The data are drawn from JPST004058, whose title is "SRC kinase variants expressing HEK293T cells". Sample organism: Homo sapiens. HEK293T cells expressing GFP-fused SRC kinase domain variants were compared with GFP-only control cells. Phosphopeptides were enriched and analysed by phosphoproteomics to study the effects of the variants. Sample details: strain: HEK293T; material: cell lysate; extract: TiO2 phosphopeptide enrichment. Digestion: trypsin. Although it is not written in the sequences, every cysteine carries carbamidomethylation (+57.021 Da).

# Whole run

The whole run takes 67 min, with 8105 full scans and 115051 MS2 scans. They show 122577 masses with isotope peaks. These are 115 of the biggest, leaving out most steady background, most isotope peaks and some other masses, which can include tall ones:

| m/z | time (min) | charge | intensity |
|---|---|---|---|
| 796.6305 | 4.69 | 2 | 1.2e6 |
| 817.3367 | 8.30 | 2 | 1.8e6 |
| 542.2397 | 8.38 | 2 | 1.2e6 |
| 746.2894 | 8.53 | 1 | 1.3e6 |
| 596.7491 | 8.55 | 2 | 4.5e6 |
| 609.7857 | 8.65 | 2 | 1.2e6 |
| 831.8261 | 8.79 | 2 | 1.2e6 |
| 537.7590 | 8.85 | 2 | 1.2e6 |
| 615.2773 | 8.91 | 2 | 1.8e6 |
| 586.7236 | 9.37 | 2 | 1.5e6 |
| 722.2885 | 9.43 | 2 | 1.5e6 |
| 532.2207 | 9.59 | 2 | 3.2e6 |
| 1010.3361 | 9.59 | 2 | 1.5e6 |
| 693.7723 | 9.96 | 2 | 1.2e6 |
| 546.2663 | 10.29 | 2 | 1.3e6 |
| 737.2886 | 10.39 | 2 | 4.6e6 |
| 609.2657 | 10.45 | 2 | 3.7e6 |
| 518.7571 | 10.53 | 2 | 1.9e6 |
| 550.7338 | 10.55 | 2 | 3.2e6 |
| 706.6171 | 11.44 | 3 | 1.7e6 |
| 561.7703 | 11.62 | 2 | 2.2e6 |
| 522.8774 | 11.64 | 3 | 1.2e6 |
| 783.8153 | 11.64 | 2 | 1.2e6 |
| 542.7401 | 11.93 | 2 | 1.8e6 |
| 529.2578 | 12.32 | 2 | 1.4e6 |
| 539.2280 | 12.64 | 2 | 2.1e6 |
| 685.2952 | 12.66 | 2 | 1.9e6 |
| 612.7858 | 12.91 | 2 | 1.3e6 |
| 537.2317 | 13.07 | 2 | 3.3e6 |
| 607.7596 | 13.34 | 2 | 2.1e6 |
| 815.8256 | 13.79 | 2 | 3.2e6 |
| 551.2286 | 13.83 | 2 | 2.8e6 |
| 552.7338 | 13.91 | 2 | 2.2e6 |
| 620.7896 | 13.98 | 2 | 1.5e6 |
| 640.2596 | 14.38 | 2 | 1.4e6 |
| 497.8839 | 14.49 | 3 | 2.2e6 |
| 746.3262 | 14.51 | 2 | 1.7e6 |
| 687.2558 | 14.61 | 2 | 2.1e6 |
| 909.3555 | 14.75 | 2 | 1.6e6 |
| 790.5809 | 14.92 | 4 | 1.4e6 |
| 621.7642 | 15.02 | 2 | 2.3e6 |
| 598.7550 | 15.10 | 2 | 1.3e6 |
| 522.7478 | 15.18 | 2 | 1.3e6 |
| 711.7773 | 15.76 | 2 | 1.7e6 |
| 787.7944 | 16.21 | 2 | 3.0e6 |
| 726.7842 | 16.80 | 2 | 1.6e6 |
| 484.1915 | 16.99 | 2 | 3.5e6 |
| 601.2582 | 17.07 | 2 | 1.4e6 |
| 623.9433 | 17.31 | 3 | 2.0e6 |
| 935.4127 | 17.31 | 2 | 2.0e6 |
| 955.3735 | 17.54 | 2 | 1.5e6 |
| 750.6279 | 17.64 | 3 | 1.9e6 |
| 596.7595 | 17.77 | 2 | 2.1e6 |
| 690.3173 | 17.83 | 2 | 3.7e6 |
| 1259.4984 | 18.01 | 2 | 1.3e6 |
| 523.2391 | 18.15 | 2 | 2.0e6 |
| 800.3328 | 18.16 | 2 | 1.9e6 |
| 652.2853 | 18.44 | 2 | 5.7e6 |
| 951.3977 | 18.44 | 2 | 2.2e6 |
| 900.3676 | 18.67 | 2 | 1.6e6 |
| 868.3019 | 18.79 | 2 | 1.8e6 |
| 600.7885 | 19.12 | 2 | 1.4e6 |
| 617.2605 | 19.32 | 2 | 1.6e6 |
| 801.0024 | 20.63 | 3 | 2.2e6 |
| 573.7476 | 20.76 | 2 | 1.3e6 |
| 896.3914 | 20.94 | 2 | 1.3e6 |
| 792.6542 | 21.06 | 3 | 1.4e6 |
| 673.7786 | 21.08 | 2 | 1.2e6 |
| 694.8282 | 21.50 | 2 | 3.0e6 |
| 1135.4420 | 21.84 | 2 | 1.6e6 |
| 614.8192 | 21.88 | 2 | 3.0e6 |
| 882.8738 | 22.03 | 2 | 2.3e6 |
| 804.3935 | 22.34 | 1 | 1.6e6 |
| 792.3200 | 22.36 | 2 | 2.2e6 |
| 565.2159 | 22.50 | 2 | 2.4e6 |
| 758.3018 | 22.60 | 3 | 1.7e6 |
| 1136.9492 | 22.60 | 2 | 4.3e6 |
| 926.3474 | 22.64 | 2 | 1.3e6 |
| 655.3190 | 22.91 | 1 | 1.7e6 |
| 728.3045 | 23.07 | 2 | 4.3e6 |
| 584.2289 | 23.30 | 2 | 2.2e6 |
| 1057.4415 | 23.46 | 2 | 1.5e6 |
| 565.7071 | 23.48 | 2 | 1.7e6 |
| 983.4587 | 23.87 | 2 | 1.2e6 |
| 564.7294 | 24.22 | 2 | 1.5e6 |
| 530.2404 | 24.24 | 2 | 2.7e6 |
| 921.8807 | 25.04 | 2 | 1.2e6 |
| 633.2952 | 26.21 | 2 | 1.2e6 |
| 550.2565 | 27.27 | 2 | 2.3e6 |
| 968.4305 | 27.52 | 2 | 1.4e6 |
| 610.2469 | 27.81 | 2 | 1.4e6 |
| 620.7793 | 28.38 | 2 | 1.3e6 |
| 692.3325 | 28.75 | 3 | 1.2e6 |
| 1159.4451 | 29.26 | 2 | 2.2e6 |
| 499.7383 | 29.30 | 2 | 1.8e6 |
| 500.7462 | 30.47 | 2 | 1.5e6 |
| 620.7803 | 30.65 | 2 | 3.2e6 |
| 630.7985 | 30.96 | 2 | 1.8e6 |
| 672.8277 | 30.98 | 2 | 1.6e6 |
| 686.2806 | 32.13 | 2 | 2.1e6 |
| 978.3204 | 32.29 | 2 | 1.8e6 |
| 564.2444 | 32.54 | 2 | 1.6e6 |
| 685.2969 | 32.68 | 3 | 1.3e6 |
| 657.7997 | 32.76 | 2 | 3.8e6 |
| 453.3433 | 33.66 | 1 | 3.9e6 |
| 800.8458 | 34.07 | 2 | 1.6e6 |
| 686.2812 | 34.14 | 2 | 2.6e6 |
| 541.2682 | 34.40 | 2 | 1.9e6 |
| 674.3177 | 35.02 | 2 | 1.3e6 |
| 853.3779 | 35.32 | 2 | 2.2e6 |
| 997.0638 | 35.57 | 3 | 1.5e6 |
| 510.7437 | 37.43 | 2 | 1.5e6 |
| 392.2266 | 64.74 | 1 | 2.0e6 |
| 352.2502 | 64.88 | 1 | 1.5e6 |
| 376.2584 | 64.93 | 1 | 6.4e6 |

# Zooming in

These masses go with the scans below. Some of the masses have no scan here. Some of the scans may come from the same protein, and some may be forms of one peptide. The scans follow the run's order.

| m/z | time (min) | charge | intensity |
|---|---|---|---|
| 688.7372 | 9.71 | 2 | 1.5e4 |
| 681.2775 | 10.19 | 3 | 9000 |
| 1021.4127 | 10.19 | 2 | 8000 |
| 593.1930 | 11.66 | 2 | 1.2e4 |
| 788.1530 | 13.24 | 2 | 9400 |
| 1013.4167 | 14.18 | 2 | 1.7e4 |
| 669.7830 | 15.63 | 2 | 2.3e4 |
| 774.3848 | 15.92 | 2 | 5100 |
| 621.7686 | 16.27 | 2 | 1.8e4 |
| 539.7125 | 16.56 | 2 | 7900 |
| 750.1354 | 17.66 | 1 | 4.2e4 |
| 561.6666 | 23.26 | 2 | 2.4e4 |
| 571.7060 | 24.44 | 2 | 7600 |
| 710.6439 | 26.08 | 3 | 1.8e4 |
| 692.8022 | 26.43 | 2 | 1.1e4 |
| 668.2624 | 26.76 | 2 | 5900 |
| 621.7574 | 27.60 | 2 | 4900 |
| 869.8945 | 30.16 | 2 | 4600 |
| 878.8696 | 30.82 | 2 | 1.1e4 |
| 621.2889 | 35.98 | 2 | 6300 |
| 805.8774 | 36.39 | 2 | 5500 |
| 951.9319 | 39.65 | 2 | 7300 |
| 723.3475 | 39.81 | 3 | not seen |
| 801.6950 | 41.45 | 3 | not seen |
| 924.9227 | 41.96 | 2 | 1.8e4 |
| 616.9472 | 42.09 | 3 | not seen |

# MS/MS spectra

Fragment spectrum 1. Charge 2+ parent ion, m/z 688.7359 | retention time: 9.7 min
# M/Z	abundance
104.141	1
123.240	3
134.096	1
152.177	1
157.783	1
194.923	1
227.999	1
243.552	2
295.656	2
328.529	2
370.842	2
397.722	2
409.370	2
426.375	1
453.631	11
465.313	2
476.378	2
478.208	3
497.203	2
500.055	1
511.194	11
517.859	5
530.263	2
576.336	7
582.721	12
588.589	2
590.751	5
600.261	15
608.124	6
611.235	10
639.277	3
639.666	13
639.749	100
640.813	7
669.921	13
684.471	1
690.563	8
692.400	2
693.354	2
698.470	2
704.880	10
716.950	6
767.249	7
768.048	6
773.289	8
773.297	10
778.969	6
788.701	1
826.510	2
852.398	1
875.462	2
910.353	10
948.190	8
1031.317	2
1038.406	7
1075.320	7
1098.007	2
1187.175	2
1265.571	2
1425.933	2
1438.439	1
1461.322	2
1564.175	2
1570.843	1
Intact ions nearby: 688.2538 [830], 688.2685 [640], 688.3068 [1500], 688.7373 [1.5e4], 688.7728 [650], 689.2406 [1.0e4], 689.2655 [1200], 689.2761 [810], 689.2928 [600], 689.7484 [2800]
Leading candidate: GGGS(ph)QHY(ph)PEER
Confidence: very high
Competing matches: n/a
Fragment annotation: 511.194 -> y7-NH3 2+; 530.263 -> y4; 582.721 -> y9-H3PO4 2+; 611.235 -> y10-H3PO4 2+; 639.749 -> p-H3PO4 2+; 773.289 -> y5; 910.353 -> y6; 1038.406 -> y7

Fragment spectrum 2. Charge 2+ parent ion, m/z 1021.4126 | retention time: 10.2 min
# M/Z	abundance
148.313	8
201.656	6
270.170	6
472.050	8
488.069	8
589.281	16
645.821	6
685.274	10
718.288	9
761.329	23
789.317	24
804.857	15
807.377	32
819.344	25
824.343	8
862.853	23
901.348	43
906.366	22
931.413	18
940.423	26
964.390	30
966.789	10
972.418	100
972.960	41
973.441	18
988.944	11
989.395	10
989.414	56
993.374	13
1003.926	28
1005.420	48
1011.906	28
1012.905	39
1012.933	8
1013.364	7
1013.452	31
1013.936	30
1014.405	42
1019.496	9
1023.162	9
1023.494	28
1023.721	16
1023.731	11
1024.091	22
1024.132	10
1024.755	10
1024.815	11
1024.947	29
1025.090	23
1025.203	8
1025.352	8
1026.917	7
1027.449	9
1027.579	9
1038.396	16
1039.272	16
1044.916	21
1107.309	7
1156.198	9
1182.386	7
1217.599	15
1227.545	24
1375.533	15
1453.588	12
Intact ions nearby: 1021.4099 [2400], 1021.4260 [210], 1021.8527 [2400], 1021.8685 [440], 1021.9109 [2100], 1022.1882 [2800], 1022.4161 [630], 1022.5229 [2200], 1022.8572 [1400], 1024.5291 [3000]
Leading candidate: TESSPSEASQHSM(ox)QS(ph)PQK
Confidence: very high
Competing matches: n/a
Fragment annotation: 718.288 -> b7; 761.329 -> a8; 789.317 -> b8; 819.344 -> y14 2+; 862.853 -> y15 2+; 901.348 -> y7; 906.366 -> y16 2+; 940.423 -> y8-H3PO4; 972.418 -> p-H3PO4 2+; 989.414 -> p-CH4SO 2+; 1012.905 -> p-NH3 2+; 1038.396 -> y8; 1375.533 -> b13; 1453.588 -> y12

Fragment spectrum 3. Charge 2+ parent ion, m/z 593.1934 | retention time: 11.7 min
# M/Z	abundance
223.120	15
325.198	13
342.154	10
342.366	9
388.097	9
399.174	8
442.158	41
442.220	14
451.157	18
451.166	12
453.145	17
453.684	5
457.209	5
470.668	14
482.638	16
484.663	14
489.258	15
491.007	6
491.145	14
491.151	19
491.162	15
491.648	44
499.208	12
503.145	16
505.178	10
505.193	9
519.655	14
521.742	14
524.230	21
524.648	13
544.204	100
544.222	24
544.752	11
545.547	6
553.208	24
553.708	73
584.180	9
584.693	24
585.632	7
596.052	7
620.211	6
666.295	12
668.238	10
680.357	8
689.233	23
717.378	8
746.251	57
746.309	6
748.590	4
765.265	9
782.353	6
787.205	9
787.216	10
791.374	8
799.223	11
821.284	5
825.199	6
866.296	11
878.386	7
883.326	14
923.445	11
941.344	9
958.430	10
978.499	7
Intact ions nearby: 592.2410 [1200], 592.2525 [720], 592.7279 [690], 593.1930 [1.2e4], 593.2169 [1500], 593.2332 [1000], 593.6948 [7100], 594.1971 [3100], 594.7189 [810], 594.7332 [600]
Leading candidate: FGHGS(ph)DY(ph)SR
Confidence: high
Competing matches: n/a
Fragment annotation: 342.154 -> b3; 399.174 -> b4; 442.158 -> y7-H3PO4 2+; 470.668 -> y8-H3PO4 2+; 482.638 -> y7-NH3 2+; 491.145 -> y7 2+; 505.178 -> y3; 519.655 -> y8 2+; 544.204 -> p-H3PO4 2+; 584.180 -> p-H2O 2+; 620.211 -> y4; 689.233 -> y5-H3PO4; 746.251 -> y6-H3PO4; 787.205 -> y5

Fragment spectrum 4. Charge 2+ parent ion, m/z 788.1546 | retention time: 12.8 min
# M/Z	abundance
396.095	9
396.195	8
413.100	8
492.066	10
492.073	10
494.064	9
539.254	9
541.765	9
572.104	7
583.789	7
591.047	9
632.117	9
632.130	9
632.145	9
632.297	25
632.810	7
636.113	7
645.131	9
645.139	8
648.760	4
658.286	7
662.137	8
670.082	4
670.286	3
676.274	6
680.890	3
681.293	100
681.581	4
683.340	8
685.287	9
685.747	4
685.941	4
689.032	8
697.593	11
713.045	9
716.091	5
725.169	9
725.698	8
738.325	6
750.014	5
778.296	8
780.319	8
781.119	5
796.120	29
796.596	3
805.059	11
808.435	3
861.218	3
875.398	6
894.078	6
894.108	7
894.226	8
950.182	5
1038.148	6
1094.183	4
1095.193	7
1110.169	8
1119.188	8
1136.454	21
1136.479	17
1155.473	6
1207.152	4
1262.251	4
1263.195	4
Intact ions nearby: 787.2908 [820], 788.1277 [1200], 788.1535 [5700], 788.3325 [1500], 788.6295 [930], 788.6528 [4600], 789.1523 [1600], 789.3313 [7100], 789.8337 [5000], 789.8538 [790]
Leading candidate: no peptide assigned

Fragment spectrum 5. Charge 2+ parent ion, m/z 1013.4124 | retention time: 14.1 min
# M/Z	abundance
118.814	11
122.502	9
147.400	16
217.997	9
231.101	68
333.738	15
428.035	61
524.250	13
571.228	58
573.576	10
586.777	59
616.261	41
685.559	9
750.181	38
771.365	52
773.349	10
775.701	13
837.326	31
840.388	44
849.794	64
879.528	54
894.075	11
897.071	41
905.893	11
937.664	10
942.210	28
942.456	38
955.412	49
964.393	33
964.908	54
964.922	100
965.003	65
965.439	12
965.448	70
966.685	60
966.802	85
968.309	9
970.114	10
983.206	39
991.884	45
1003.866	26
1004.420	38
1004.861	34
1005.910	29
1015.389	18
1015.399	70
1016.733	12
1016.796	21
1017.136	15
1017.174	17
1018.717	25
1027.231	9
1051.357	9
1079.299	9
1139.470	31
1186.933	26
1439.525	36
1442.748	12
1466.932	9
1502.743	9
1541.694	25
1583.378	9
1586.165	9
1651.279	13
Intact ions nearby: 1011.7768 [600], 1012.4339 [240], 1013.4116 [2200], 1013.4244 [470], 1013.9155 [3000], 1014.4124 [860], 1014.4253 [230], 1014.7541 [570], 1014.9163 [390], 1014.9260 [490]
Leading candidate: TESS(ph)PSEASQHSMQSPQK
Confidence: low
Competing matches: T(ph)ESSPSEASQHSMQSPQK - very low; TES(ph)SPSEASQHSMQSPQK - very low
Fragment annotation, taking the likeliest candidate: 231.101 -> b2; 571.228 -> b6-H3PO4; 771.365 -> y14 2+; 942.456 -> y8; 1004.420 -> p-H2O 2+; 1439.525 -> b13; 1541.694 -> y14

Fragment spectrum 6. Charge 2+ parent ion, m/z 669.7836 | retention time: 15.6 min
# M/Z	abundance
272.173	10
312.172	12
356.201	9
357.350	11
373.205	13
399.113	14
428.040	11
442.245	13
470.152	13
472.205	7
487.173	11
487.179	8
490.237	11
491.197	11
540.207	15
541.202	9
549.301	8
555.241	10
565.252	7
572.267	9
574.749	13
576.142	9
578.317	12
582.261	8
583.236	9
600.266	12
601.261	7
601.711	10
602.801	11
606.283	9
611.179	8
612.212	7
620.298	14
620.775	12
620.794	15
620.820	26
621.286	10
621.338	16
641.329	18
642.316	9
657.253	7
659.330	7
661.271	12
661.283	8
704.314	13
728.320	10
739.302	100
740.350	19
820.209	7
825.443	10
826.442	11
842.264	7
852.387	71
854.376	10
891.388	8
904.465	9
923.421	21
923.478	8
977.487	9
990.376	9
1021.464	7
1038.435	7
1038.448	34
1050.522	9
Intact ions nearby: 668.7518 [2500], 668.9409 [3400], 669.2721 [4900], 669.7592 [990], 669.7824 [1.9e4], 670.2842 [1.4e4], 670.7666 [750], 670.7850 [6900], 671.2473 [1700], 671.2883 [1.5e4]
Leading candidate: DGQDAIAQS(ph)PEK
Confidence: very high
Competing matches: n/a
Fragment annotation: 373.205 -> y3; 399.113 -> b4-NH3; 470.152 -> b5-NH3; 487.179 -> b5; 540.207 -> y4; 572.267 -> a6; 574.749 -> y10-H2O 2+; 583.236 -> b6-NH3; 600.266 -> b6; 620.794 -> p-H3PO4 2+; 641.329 -> y6-H3PO4; 661.271 -> p-NH3 2+; 739.302 -> y6; 825.443 -> y8-H3PO4; 826.442 -> y8-H3PO4 iso1; 852.387 -> y7; 923.421 -> y8; 1038.448 -> y9

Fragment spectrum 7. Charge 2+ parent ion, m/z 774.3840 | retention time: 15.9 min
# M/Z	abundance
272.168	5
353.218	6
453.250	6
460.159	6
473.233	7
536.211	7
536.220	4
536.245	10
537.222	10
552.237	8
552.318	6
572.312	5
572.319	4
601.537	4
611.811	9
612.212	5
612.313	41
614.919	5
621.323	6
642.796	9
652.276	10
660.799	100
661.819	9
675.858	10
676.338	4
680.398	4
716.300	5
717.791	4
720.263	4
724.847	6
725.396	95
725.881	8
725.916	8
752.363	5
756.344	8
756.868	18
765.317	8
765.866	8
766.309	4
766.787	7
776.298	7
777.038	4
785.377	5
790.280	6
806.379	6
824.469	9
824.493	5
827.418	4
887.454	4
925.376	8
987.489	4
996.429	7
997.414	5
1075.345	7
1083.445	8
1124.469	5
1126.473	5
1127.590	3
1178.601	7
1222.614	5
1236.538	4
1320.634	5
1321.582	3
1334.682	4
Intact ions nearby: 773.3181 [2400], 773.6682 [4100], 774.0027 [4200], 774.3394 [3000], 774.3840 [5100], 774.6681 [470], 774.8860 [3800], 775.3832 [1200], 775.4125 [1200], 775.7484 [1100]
Leading candidate: VKPVGAAGGSSTPS(ph)PR
Confidence: high
Competing matches: n/a
Fragment annotation: 272.168 -> y2; 536.220 -> y4; 611.811 -> y14-H3PO4 2+; 652.276 -> y14-NH3 2+; 660.799 -> y14 2+; 675.858 -> y15-H3PO4 2+; 680.398 -> b8; 724.847 -> y15 2+; 725.396 -> p-H3PO4 2+; 765.866 -> p-NH3 2+; 824.469 -> b10; 925.376 -> y9; 1124.469 -> y12; 1178.601 -> b14-H3PO4; 1222.614 -> y14-H3PO4

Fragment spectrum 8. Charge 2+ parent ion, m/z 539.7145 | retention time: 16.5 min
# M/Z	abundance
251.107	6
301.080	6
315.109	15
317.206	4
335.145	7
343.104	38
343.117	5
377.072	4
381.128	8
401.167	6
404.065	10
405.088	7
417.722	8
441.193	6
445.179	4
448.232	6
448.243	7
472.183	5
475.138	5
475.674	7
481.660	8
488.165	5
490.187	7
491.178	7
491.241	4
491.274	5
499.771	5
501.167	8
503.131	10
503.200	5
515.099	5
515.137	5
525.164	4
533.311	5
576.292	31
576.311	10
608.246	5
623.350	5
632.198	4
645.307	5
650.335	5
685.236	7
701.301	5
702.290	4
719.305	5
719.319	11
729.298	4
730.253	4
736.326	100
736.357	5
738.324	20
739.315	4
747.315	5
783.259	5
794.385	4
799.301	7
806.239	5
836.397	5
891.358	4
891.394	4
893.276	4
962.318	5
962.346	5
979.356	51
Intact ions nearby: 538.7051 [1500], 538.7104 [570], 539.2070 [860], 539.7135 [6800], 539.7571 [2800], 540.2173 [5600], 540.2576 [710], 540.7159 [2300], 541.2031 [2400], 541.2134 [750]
Leading candidate: VY(ph)CQICR
Confidence: very high
Competing matches: n/a
Fragment annotation: 315.109 -> a2; 335.145 -> y2; 343.104 -> b2; 404.065 -> int(Y(ph)C); 448.232 -> y3; 475.138 -> a3; 481.660 -> y6-NH3 2+; 490.187 -> y6 2+; 503.131 -> b3; 576.292 -> y4; 719.305 -> y5-NH3; 736.326 -> y5; 962.318 -> y6-NH3; 979.356 -> y6

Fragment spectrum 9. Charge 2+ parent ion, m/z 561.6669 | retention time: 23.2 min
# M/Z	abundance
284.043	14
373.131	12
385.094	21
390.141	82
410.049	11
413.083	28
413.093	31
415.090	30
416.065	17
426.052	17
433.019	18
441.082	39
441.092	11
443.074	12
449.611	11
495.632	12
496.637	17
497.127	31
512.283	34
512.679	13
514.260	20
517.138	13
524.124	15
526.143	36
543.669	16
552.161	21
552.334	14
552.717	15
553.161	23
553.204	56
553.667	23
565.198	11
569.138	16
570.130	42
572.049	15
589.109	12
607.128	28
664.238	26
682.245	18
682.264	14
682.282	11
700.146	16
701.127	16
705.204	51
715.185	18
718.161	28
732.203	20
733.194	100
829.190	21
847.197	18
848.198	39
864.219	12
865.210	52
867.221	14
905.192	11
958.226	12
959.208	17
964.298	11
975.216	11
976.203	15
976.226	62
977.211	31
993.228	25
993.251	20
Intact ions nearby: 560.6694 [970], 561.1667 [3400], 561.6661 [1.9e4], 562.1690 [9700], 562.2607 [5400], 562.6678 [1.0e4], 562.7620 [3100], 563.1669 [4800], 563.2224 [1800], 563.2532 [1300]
Leading candidate: unknown

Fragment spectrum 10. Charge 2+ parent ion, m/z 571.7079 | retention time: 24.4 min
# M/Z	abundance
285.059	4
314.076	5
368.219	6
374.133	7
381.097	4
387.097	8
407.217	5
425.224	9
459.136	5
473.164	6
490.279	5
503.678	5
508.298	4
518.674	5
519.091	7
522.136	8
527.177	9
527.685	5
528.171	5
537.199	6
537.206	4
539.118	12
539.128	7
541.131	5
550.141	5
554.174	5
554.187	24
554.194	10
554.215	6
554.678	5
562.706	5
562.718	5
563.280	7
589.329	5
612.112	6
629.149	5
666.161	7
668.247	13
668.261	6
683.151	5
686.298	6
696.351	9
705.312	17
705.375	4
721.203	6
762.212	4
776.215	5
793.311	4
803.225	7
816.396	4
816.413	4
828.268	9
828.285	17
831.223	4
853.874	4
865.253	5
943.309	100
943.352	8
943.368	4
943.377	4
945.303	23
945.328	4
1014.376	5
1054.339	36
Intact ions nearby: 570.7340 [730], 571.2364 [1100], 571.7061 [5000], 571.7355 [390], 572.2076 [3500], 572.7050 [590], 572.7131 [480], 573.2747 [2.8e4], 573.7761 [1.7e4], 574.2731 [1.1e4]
Leading candidate: AQDCY(ph)FMK
Confidence: very high
Competing matches: n/a
Fragment annotation: 425.224 -> y3; 519.091 -> int(DCY(ph)); 527.177 -> y7-H2O 2+; 562.706 -> p-H2O 2+; 666.161 -> int(DCY(ph)F); 668.247 -> y4; 828.285 -> y5; 865.253 -> b6; 943.309 -> y6; 1054.339 -> y7-NH3

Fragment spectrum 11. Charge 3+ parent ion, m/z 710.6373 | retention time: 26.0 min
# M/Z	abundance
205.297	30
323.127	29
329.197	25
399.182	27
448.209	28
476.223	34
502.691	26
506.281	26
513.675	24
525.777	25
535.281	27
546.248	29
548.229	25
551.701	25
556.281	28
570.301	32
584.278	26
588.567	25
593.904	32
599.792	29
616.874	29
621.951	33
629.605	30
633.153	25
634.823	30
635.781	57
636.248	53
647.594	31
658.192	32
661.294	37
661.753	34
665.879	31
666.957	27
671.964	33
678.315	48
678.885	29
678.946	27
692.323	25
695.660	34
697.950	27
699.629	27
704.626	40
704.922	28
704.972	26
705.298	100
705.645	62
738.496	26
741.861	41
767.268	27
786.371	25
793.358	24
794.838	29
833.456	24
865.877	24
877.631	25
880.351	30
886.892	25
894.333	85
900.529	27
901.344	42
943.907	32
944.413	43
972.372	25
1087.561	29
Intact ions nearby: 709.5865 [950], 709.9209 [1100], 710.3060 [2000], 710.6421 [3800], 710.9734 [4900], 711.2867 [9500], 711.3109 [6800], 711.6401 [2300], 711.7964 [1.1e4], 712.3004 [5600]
Leading candidate: not identified

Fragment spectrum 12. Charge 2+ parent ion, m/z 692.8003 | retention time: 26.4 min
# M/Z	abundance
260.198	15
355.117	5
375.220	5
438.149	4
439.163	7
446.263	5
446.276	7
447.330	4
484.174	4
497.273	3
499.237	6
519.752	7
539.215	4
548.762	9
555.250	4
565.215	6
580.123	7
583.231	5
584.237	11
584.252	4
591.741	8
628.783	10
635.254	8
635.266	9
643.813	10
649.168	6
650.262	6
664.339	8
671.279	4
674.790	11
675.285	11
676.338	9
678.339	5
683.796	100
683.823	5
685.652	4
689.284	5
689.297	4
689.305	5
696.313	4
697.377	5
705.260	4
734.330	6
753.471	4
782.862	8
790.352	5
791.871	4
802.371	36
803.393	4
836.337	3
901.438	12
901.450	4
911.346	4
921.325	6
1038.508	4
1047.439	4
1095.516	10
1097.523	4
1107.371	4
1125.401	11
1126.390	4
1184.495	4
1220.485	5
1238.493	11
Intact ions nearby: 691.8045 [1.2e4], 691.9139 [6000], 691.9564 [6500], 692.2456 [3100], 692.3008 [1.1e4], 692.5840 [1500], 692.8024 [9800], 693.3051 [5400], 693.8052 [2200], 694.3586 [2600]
Leading candidate: ECGHVLY(ph)ADIK
Confidence: very high
Competing matches: n/a
Fragment annotation: 260.198 -> y2; 355.117 -> int(CGH); 375.220 -> y3; 446.263 -> y4; 519.752 -> y8 2+; 565.215 -> b5-H2O; 583.231 -> b5; 643.813 -> p-H3PO4 2+; 671.279 -> y5-H2O; 683.796 -> p-H2O 2+; 689.297 -> y5; 696.313 -> b6; 802.371 -> y6; 901.438 -> y7; 921.325 -> b7-H2O; 1038.508 -> y8; 1095.516 -> y9; 1125.401 -> b9; 1220.485 -> b10-H2O; 1238.493 -> b10

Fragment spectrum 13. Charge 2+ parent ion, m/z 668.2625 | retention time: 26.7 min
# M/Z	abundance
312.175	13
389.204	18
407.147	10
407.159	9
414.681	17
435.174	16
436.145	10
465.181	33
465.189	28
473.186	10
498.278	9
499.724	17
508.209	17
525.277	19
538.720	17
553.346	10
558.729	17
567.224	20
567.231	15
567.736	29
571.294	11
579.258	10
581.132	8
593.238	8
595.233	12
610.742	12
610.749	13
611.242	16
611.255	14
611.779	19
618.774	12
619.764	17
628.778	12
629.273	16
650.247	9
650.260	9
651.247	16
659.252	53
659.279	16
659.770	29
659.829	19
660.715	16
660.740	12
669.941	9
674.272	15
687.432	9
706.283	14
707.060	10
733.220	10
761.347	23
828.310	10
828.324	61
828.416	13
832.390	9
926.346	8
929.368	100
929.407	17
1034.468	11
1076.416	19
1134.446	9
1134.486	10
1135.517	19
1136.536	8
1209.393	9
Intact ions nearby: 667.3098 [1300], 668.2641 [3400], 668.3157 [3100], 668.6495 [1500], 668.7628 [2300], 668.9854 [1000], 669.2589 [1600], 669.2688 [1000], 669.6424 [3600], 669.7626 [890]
Leading candidate: DSGFTY(ph)SWHR
Confidence: very high
Competing matches: n/a
Fragment annotation: 312.175 -> y2; 407.159 -> b4; 465.189 -> y6 2+; 508.209 -> b5; 538.720 -> y7 2+; 558.729 -> y8-NH3 2+; 567.231 -> y8 2+; 610.749 -> y9 2+; 611.255 -> y9 2+ iso1; 659.252 -> p-H2O 2+; 733.220 -> b6-H2O; 828.324 -> y5; 929.368 -> y6; 1076.416 -> y7

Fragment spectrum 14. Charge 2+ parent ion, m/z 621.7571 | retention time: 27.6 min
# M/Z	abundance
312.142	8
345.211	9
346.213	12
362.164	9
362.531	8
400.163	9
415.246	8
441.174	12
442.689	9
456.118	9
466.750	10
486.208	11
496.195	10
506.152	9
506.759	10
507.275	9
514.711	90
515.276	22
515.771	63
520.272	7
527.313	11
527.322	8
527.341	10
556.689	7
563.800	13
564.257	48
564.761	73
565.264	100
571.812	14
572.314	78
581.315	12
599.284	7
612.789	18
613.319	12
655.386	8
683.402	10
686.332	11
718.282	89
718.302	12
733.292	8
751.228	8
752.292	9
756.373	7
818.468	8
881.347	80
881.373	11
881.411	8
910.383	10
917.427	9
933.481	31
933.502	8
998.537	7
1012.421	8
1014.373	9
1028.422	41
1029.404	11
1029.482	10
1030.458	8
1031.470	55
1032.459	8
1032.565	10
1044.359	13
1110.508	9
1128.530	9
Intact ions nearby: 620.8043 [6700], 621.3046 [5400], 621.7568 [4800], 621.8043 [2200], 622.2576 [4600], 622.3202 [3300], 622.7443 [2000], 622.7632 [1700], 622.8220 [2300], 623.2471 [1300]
Leading candidate: DVFYY(ph)SPSGK
Confidence: moderate
Competing matches: DVFYYS(ph)PSGK - very low
Fragment annotation, taking the likeliest candidate: 362.164 -> b3; 441.174 -> y7 2+; 514.711 -> y8 2+; 718.282 -> y6; 881.347 -> y7; 1028.422 -> y8

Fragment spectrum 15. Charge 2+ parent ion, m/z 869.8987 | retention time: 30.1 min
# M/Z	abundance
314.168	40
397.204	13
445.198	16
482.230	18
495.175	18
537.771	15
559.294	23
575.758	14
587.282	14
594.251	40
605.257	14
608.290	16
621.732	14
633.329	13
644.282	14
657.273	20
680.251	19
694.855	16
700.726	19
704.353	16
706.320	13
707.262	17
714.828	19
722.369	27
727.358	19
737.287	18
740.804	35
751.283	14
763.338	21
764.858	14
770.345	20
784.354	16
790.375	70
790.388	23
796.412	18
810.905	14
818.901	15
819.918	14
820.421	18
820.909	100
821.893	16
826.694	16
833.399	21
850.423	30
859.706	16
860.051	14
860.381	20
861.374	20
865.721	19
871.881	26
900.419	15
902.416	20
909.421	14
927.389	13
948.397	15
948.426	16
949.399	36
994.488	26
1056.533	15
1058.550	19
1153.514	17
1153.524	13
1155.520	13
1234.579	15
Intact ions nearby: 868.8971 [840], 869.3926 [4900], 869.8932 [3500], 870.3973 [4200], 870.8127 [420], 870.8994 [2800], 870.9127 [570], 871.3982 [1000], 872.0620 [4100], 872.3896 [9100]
Leading candidate: LVDS(ph)PDIQPVGTCEK selected as M+1
Confidence: moderate
Competing matches: n/a
Fragment annotation: 397.204 -> b4-H3PO4; 594.251 -> y5; 707.262 -> b6; 722.369 -> b7-H3PO4; 790.375 -> y7; 850.423 -> b8-H3PO4; 860.381 -> p-H2O 2+; 900.419 -> y8-H2O; 948.397 -> b8; 949.399 -> b8 iso1

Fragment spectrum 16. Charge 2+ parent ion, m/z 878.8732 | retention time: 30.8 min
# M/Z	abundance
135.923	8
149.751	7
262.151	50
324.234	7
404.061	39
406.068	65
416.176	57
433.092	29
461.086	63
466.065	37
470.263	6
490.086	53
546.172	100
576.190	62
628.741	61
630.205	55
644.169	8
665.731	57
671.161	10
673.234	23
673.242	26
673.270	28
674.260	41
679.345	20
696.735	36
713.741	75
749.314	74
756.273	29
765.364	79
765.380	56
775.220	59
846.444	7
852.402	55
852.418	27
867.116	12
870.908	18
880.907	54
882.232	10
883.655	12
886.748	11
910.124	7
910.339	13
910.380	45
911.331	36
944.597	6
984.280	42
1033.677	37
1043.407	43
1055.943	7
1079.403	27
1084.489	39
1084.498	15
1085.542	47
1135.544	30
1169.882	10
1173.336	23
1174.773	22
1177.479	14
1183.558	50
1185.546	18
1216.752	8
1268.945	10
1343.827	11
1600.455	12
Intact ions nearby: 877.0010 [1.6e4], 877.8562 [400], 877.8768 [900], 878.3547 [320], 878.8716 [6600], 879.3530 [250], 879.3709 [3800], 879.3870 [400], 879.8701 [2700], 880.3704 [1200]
Leading candidate: CY(ph)GIVTMSSSTEVSR
Confidence: very high
Competing matches: n/a
Fragment annotation: 262.151 -> y2; 404.061 -> b2; 433.092 -> a3; 461.086 -> b3; 673.242 -> b5; 756.273 -> b6-H2O; 765.380 -> y7; 852.402 -> y8; 1079.403 -> b9; 1084.498 -> y10; 1183.558 -> y11

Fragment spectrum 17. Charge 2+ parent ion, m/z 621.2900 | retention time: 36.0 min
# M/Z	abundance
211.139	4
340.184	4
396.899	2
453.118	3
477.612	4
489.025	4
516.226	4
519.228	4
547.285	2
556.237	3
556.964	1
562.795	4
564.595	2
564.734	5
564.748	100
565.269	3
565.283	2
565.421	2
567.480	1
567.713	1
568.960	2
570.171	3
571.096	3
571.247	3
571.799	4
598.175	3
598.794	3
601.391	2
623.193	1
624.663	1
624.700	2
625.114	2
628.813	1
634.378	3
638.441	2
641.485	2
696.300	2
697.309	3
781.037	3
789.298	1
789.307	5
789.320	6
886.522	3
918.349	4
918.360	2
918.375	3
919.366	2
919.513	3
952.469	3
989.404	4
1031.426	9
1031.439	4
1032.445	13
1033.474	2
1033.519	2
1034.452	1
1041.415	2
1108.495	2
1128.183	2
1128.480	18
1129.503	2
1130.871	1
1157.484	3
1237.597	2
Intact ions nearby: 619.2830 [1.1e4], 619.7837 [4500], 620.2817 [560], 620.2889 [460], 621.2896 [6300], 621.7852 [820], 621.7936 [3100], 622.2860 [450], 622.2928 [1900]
Leading candidate: IPLEY(ph)GWQR
Confidence: very high
Competing matches: n/a
Fragment annotation: 340.184 -> int(PLE); 516.226 -> y7 2+; 556.237 -> y8-NH3 2+; 564.748 -> y8 2+; 696.300 -> b5; 789.307 -> y5; 918.349 -> y6; 1031.439 -> y7; 1128.480 -> y8

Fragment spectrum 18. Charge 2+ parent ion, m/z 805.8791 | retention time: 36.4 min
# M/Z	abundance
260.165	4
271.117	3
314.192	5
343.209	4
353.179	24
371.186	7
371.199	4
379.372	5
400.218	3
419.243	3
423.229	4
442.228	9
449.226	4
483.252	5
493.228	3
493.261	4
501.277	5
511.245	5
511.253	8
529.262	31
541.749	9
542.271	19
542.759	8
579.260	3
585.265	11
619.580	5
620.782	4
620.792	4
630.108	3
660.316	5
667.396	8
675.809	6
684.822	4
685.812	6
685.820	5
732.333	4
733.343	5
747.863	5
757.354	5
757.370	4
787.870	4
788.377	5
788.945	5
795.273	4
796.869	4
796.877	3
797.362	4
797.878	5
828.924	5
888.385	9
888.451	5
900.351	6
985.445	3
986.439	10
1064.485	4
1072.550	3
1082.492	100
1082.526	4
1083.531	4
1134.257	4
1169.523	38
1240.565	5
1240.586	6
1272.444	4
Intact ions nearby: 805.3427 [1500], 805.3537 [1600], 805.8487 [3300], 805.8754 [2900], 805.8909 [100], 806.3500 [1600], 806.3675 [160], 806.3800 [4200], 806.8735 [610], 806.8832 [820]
Leading candidate: ELQASPPDLY(ph)IER
Confidence: very high
Competing matches: n/a
Fragment annotation: 353.179 -> b3-H2O; 371.186 -> b3; 400.218 -> y3-NH3; 442.228 -> b4; 493.228 -> y7 2+; 511.253 -> b5-H2O; 529.262 -> b5; 541.749 -> y8 2+; 585.265 -> y9 2+; 620.782 -> y10 2+; 675.809 -> y11-H2O 2+; 684.822 -> y11 2+; 796.869 -> p-H2O 2+; 797.362 -> p-NH3 2+; 888.385 -> y6; 985.445 -> y7; 1064.485 -> y8-H2O; 1082.492 -> y8; 1169.523 -> y9; 1240.565 -> y10

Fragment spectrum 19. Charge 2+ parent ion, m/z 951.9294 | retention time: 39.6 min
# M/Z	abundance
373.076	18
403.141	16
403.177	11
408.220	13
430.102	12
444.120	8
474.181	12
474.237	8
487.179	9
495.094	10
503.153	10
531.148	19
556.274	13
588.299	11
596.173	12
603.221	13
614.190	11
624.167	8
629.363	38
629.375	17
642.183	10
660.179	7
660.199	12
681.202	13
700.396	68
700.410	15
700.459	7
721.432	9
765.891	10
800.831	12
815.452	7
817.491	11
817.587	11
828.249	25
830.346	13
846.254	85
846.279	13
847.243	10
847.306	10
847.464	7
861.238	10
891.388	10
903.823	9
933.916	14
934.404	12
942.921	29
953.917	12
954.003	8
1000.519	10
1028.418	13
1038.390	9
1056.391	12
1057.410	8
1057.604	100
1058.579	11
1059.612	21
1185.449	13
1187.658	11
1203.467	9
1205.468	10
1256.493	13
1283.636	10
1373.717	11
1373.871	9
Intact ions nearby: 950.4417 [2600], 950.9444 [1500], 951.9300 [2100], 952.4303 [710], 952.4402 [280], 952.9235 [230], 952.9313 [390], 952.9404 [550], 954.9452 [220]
Leading candidate: EY(ph)ASEGEPLFAGGSAIPK
Confidence: high
Competing matches: n/a
Fragment annotation: 373.076 -> b2; 444.120 -> b3; 503.153 -> a4; 531.148 -> b4; 629.363 -> y7; 642.183 -> b5-H2O; 660.199 -> b5; 700.396 -> y8; 765.891 -> y16 2+; 828.249 -> b7-H2O; 846.254 -> b7; 847.464 -> y9; 942.921 -> p-H2O 2+; 1038.390 -> b9-H2O; 1056.391 -> b9; 1057.604 -> y11; 1185.449 -> b10-H2O; 1203.467 -> b10; 1256.493 -> b11-H2O

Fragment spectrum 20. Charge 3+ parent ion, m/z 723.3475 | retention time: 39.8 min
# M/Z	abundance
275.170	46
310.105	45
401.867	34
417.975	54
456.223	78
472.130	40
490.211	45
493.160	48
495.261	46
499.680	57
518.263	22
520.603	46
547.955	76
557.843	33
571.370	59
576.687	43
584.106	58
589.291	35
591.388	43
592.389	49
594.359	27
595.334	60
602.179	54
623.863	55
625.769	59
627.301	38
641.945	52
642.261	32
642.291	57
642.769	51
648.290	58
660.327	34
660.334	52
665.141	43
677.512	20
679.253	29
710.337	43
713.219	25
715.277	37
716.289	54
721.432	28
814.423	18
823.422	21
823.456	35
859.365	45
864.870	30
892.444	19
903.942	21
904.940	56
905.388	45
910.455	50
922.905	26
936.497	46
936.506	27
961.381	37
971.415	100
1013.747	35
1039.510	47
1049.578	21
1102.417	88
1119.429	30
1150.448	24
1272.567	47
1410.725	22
Leading candidate: ILPPAVESELSEY(ph)AAQDQK
Confidence: moderate
Competing matches: ILPPAVESELS(ph)EYAAQDQK - very low
Fragment annotation, taking the likeliest candidate: 275.170 -> y2; 518.263 -> y4; 589.291 -> y5; 591.388 -> b6; 660.334 -> y6; 716.289 -> y12-NH3 2+; 922.905 -> y16 2+; 936.506 -> b9; 971.415 -> y17 2+; 1049.578 -> b10; 1102.417 -> y9-NH3; 1119.429 -> y9

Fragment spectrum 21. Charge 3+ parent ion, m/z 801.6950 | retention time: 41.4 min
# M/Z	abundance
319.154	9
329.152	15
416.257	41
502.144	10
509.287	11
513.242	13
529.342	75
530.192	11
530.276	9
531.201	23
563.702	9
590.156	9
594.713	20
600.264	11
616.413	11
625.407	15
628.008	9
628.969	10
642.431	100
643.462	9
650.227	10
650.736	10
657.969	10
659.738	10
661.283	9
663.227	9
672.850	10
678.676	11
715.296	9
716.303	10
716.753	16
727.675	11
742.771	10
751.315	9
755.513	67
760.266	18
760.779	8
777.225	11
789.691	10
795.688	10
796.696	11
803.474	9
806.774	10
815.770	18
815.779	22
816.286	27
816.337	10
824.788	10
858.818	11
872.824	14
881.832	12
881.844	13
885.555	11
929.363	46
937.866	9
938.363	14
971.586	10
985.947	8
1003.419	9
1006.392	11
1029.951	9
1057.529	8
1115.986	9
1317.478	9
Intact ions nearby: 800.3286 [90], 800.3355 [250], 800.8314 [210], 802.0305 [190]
Leading candidate: GRDPSSDTY(ph)EEDSELLLQIR
Confidence: very high
Competing matches: n/a
Fragment annotation: 329.152 -> b3; 416.257 -> y3; 513.242 -> b5; 529.342 -> y4; 530.192 -> b9 2+; 594.713 -> b10 2+; 600.264 -> b6; 625.407 -> y5-NH3; 642.431 -> y5; 650.227 -> b11-H2O 2+; 672.850 -> y11 2+; 715.296 -> b7; 716.753 -> b12 2+; 755.513 -> y6; 760.266 -> b13 2+; 795.688 -> p-H2O 3+; 815.779 -> b14-H2O 2+; 816.286 -> b14-NH3 2+; 816.337 -> b8; 824.788 -> b14 2+; 872.824 -> b15-NH3 2+; 929.363 -> b16-NH3 2+; 937.866 -> b16 2+; 938.363 -> b16 2+ iso1; 971.586 -> y8; 1317.478 -> b11

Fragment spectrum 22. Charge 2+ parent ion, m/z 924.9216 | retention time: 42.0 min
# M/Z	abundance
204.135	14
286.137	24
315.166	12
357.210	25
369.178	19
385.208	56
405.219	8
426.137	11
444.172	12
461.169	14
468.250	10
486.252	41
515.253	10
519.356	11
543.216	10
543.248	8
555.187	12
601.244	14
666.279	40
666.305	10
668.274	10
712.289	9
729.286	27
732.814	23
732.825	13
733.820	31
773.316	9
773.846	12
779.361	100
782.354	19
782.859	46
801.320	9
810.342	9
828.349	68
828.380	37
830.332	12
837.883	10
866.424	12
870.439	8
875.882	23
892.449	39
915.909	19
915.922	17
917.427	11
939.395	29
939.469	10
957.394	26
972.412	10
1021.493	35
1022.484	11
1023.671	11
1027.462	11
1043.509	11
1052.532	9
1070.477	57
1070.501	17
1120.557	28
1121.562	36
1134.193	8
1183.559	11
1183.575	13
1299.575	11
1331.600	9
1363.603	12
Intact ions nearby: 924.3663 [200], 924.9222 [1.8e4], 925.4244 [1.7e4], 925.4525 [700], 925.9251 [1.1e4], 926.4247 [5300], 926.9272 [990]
Leading candidate: VGEVTY(ph)VELLM(ox)DAEGK
Confidence: very high
Competing matches: n/a
Fragment annotation: 204.135 -> y2; 286.137 -> b3; 315.166 -> y3-H2O; 385.208 -> b4; 468.250 -> b5-H2O; 486.252 -> b5; 666.279 -> y6; 729.286 -> b6; 732.825 -> y12 2+; 773.846 -> y13-NH3 2+; 779.361 -> y7; 782.354 -> y13 2+; 810.342 -> b7-H2O; 828.349 -> b7; 837.883 -> y14-H2O 2+; 892.449 -> y8; 915.909 -> p-H2O 2+; 939.395 -> b8-H2O; 957.394 -> b8; 1021.493 -> y9; 1070.477 -> b9; 1120.557 -> y10; 1121.562 -> y10 iso1; 1183.559 -> b10; 1363.603 -> y11

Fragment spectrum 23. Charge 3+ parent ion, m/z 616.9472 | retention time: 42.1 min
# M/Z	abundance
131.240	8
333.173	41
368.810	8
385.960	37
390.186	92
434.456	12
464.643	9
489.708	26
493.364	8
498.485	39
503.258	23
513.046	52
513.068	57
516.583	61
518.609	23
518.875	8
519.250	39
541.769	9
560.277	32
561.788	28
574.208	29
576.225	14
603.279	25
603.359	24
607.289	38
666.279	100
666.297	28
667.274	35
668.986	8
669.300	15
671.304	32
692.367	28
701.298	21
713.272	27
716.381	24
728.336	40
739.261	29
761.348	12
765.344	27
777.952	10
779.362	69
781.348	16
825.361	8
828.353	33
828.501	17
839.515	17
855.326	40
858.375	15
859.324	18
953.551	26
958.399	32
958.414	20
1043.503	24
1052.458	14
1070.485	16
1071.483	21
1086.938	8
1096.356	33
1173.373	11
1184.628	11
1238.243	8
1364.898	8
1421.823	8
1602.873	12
The same neutral mass as scan 22, at another charge and at about the same time. The peaks in common include scan 22's b7, b9, y6 and y7.
Leading candidate: VGEVTY(ph)VELLM(ox)DAEGK
Confidence: high
Competing matches: VGEVT(ph)YVELLM(ox)DAEGK - very low
Fragment annotation, taking the likeliest candidate: 390.186 -> y7 2+; 503.258 -> int(ELLM(ox)); 666.279 -> y6; 761.348 -> y7-H2O; 779.362 -> y7; 828.353 -> b7; 1070.485 -> b9; 1071.483 -> b9 iso1

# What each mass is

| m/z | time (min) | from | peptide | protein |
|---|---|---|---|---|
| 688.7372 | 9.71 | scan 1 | GGGS(ph)QHY(ph)PEER | SLTM |
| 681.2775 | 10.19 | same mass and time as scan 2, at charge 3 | TESSPSEASQHSM(ox)QS(ph)PQK | SCML2 |
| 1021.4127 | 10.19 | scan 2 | TESSPSEASQHSM(ox)QS(ph)PQK | SCML2 |
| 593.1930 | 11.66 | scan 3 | FGHGS(ph)DY(ph)SR | SLTM |
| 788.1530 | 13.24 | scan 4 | unknown | - |
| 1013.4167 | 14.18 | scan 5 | TESS(ph)PSEASQHSMQSPQK (site uncertain) | SCML2 |
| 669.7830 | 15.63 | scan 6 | DGQDAIAQS(ph)PEK | SLTM |
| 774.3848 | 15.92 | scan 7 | VKPVGAAGGSSTPS(ph)PR | KLRG2 |
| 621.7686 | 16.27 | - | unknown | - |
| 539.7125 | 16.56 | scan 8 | VY(ph)CQICR | BAZ2B |
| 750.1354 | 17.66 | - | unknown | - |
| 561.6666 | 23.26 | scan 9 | unknown | - |
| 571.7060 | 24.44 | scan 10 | AQDCY(ph)FMK | RIPK2 |
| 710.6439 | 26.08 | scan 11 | unknown | - |
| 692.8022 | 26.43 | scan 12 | ECGHVLY(ph)ADIK | HNRNPM |
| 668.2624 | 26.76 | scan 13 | DSGFTY(ph)SWHR | SNRK |
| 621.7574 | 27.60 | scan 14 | DVFYY(ph)SPSGK (site uncertain) | MBD3 |
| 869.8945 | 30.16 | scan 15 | LVDS(ph)PDIQPVGTCEK selected as M+1 (uncertain) | SCML2, if the peptide is right |
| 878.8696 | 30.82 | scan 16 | CY(ph)GIVTMSSSTEVSR | SLTM |
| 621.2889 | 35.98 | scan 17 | IPLEY(ph)GWQR | BAZ2B |
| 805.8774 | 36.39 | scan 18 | ELQASPPDLY(ph)IER | CACUL1 |
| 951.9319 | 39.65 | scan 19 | EY(ph)ASEGEPLFAGGSAIPK | SCML2 |
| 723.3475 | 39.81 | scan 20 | ILPPAVESELSEY(ph)AAQDQK (site uncertain) | CACUL1 |
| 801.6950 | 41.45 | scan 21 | GRDPSSDTY(ph)EEDSELLLQIR | SAE1 |
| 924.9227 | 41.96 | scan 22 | VGEVTY(ph)VELLM(ox)DAEGK | HNRNPM |
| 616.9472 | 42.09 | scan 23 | VGEVTY(ph)VELLM(ox)DAEGK (site uncertain) | HNRNPM |

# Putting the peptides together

- Scans 1, 3, 6 and 16: 4 peptides of SAFB-like transcription modulator (SLTM, Q9NWH9). These scans cover residues 281-292, 426-440, 755-763 and 941-951 of its 1034 residues.
- Scans 2, 5 and 19: 2 peptides of Sex comb on midleg-like protein 2 (SCML2, Q9UQR0). These scans cover residues 253-270 and 519-536 of its 700 residues. Scan 15 may belong here too.
- Scans 8 and 17: 2 peptides of Bromodomain adjacent to zinc finger domain protein 2B (BAZ2B, Q9UIF8). These scans cover residues 747-755 and 1932-1938 of its 2168 residues.
- Scans 12, 22 and 23: 2 peptides of Heterogeneous nuclear ribonucleoprotein M (HNRNPM, P52272). These scans cover residues 95-110 and 675-685 of its 730 residues.
- Scans 18 and 20: 2 peptides of CDK2-associated and cullin domain-containing protein 1 (CACUL1, Q86Y37). These scans cover residues 197-209 and 312-330 of its 369 residues.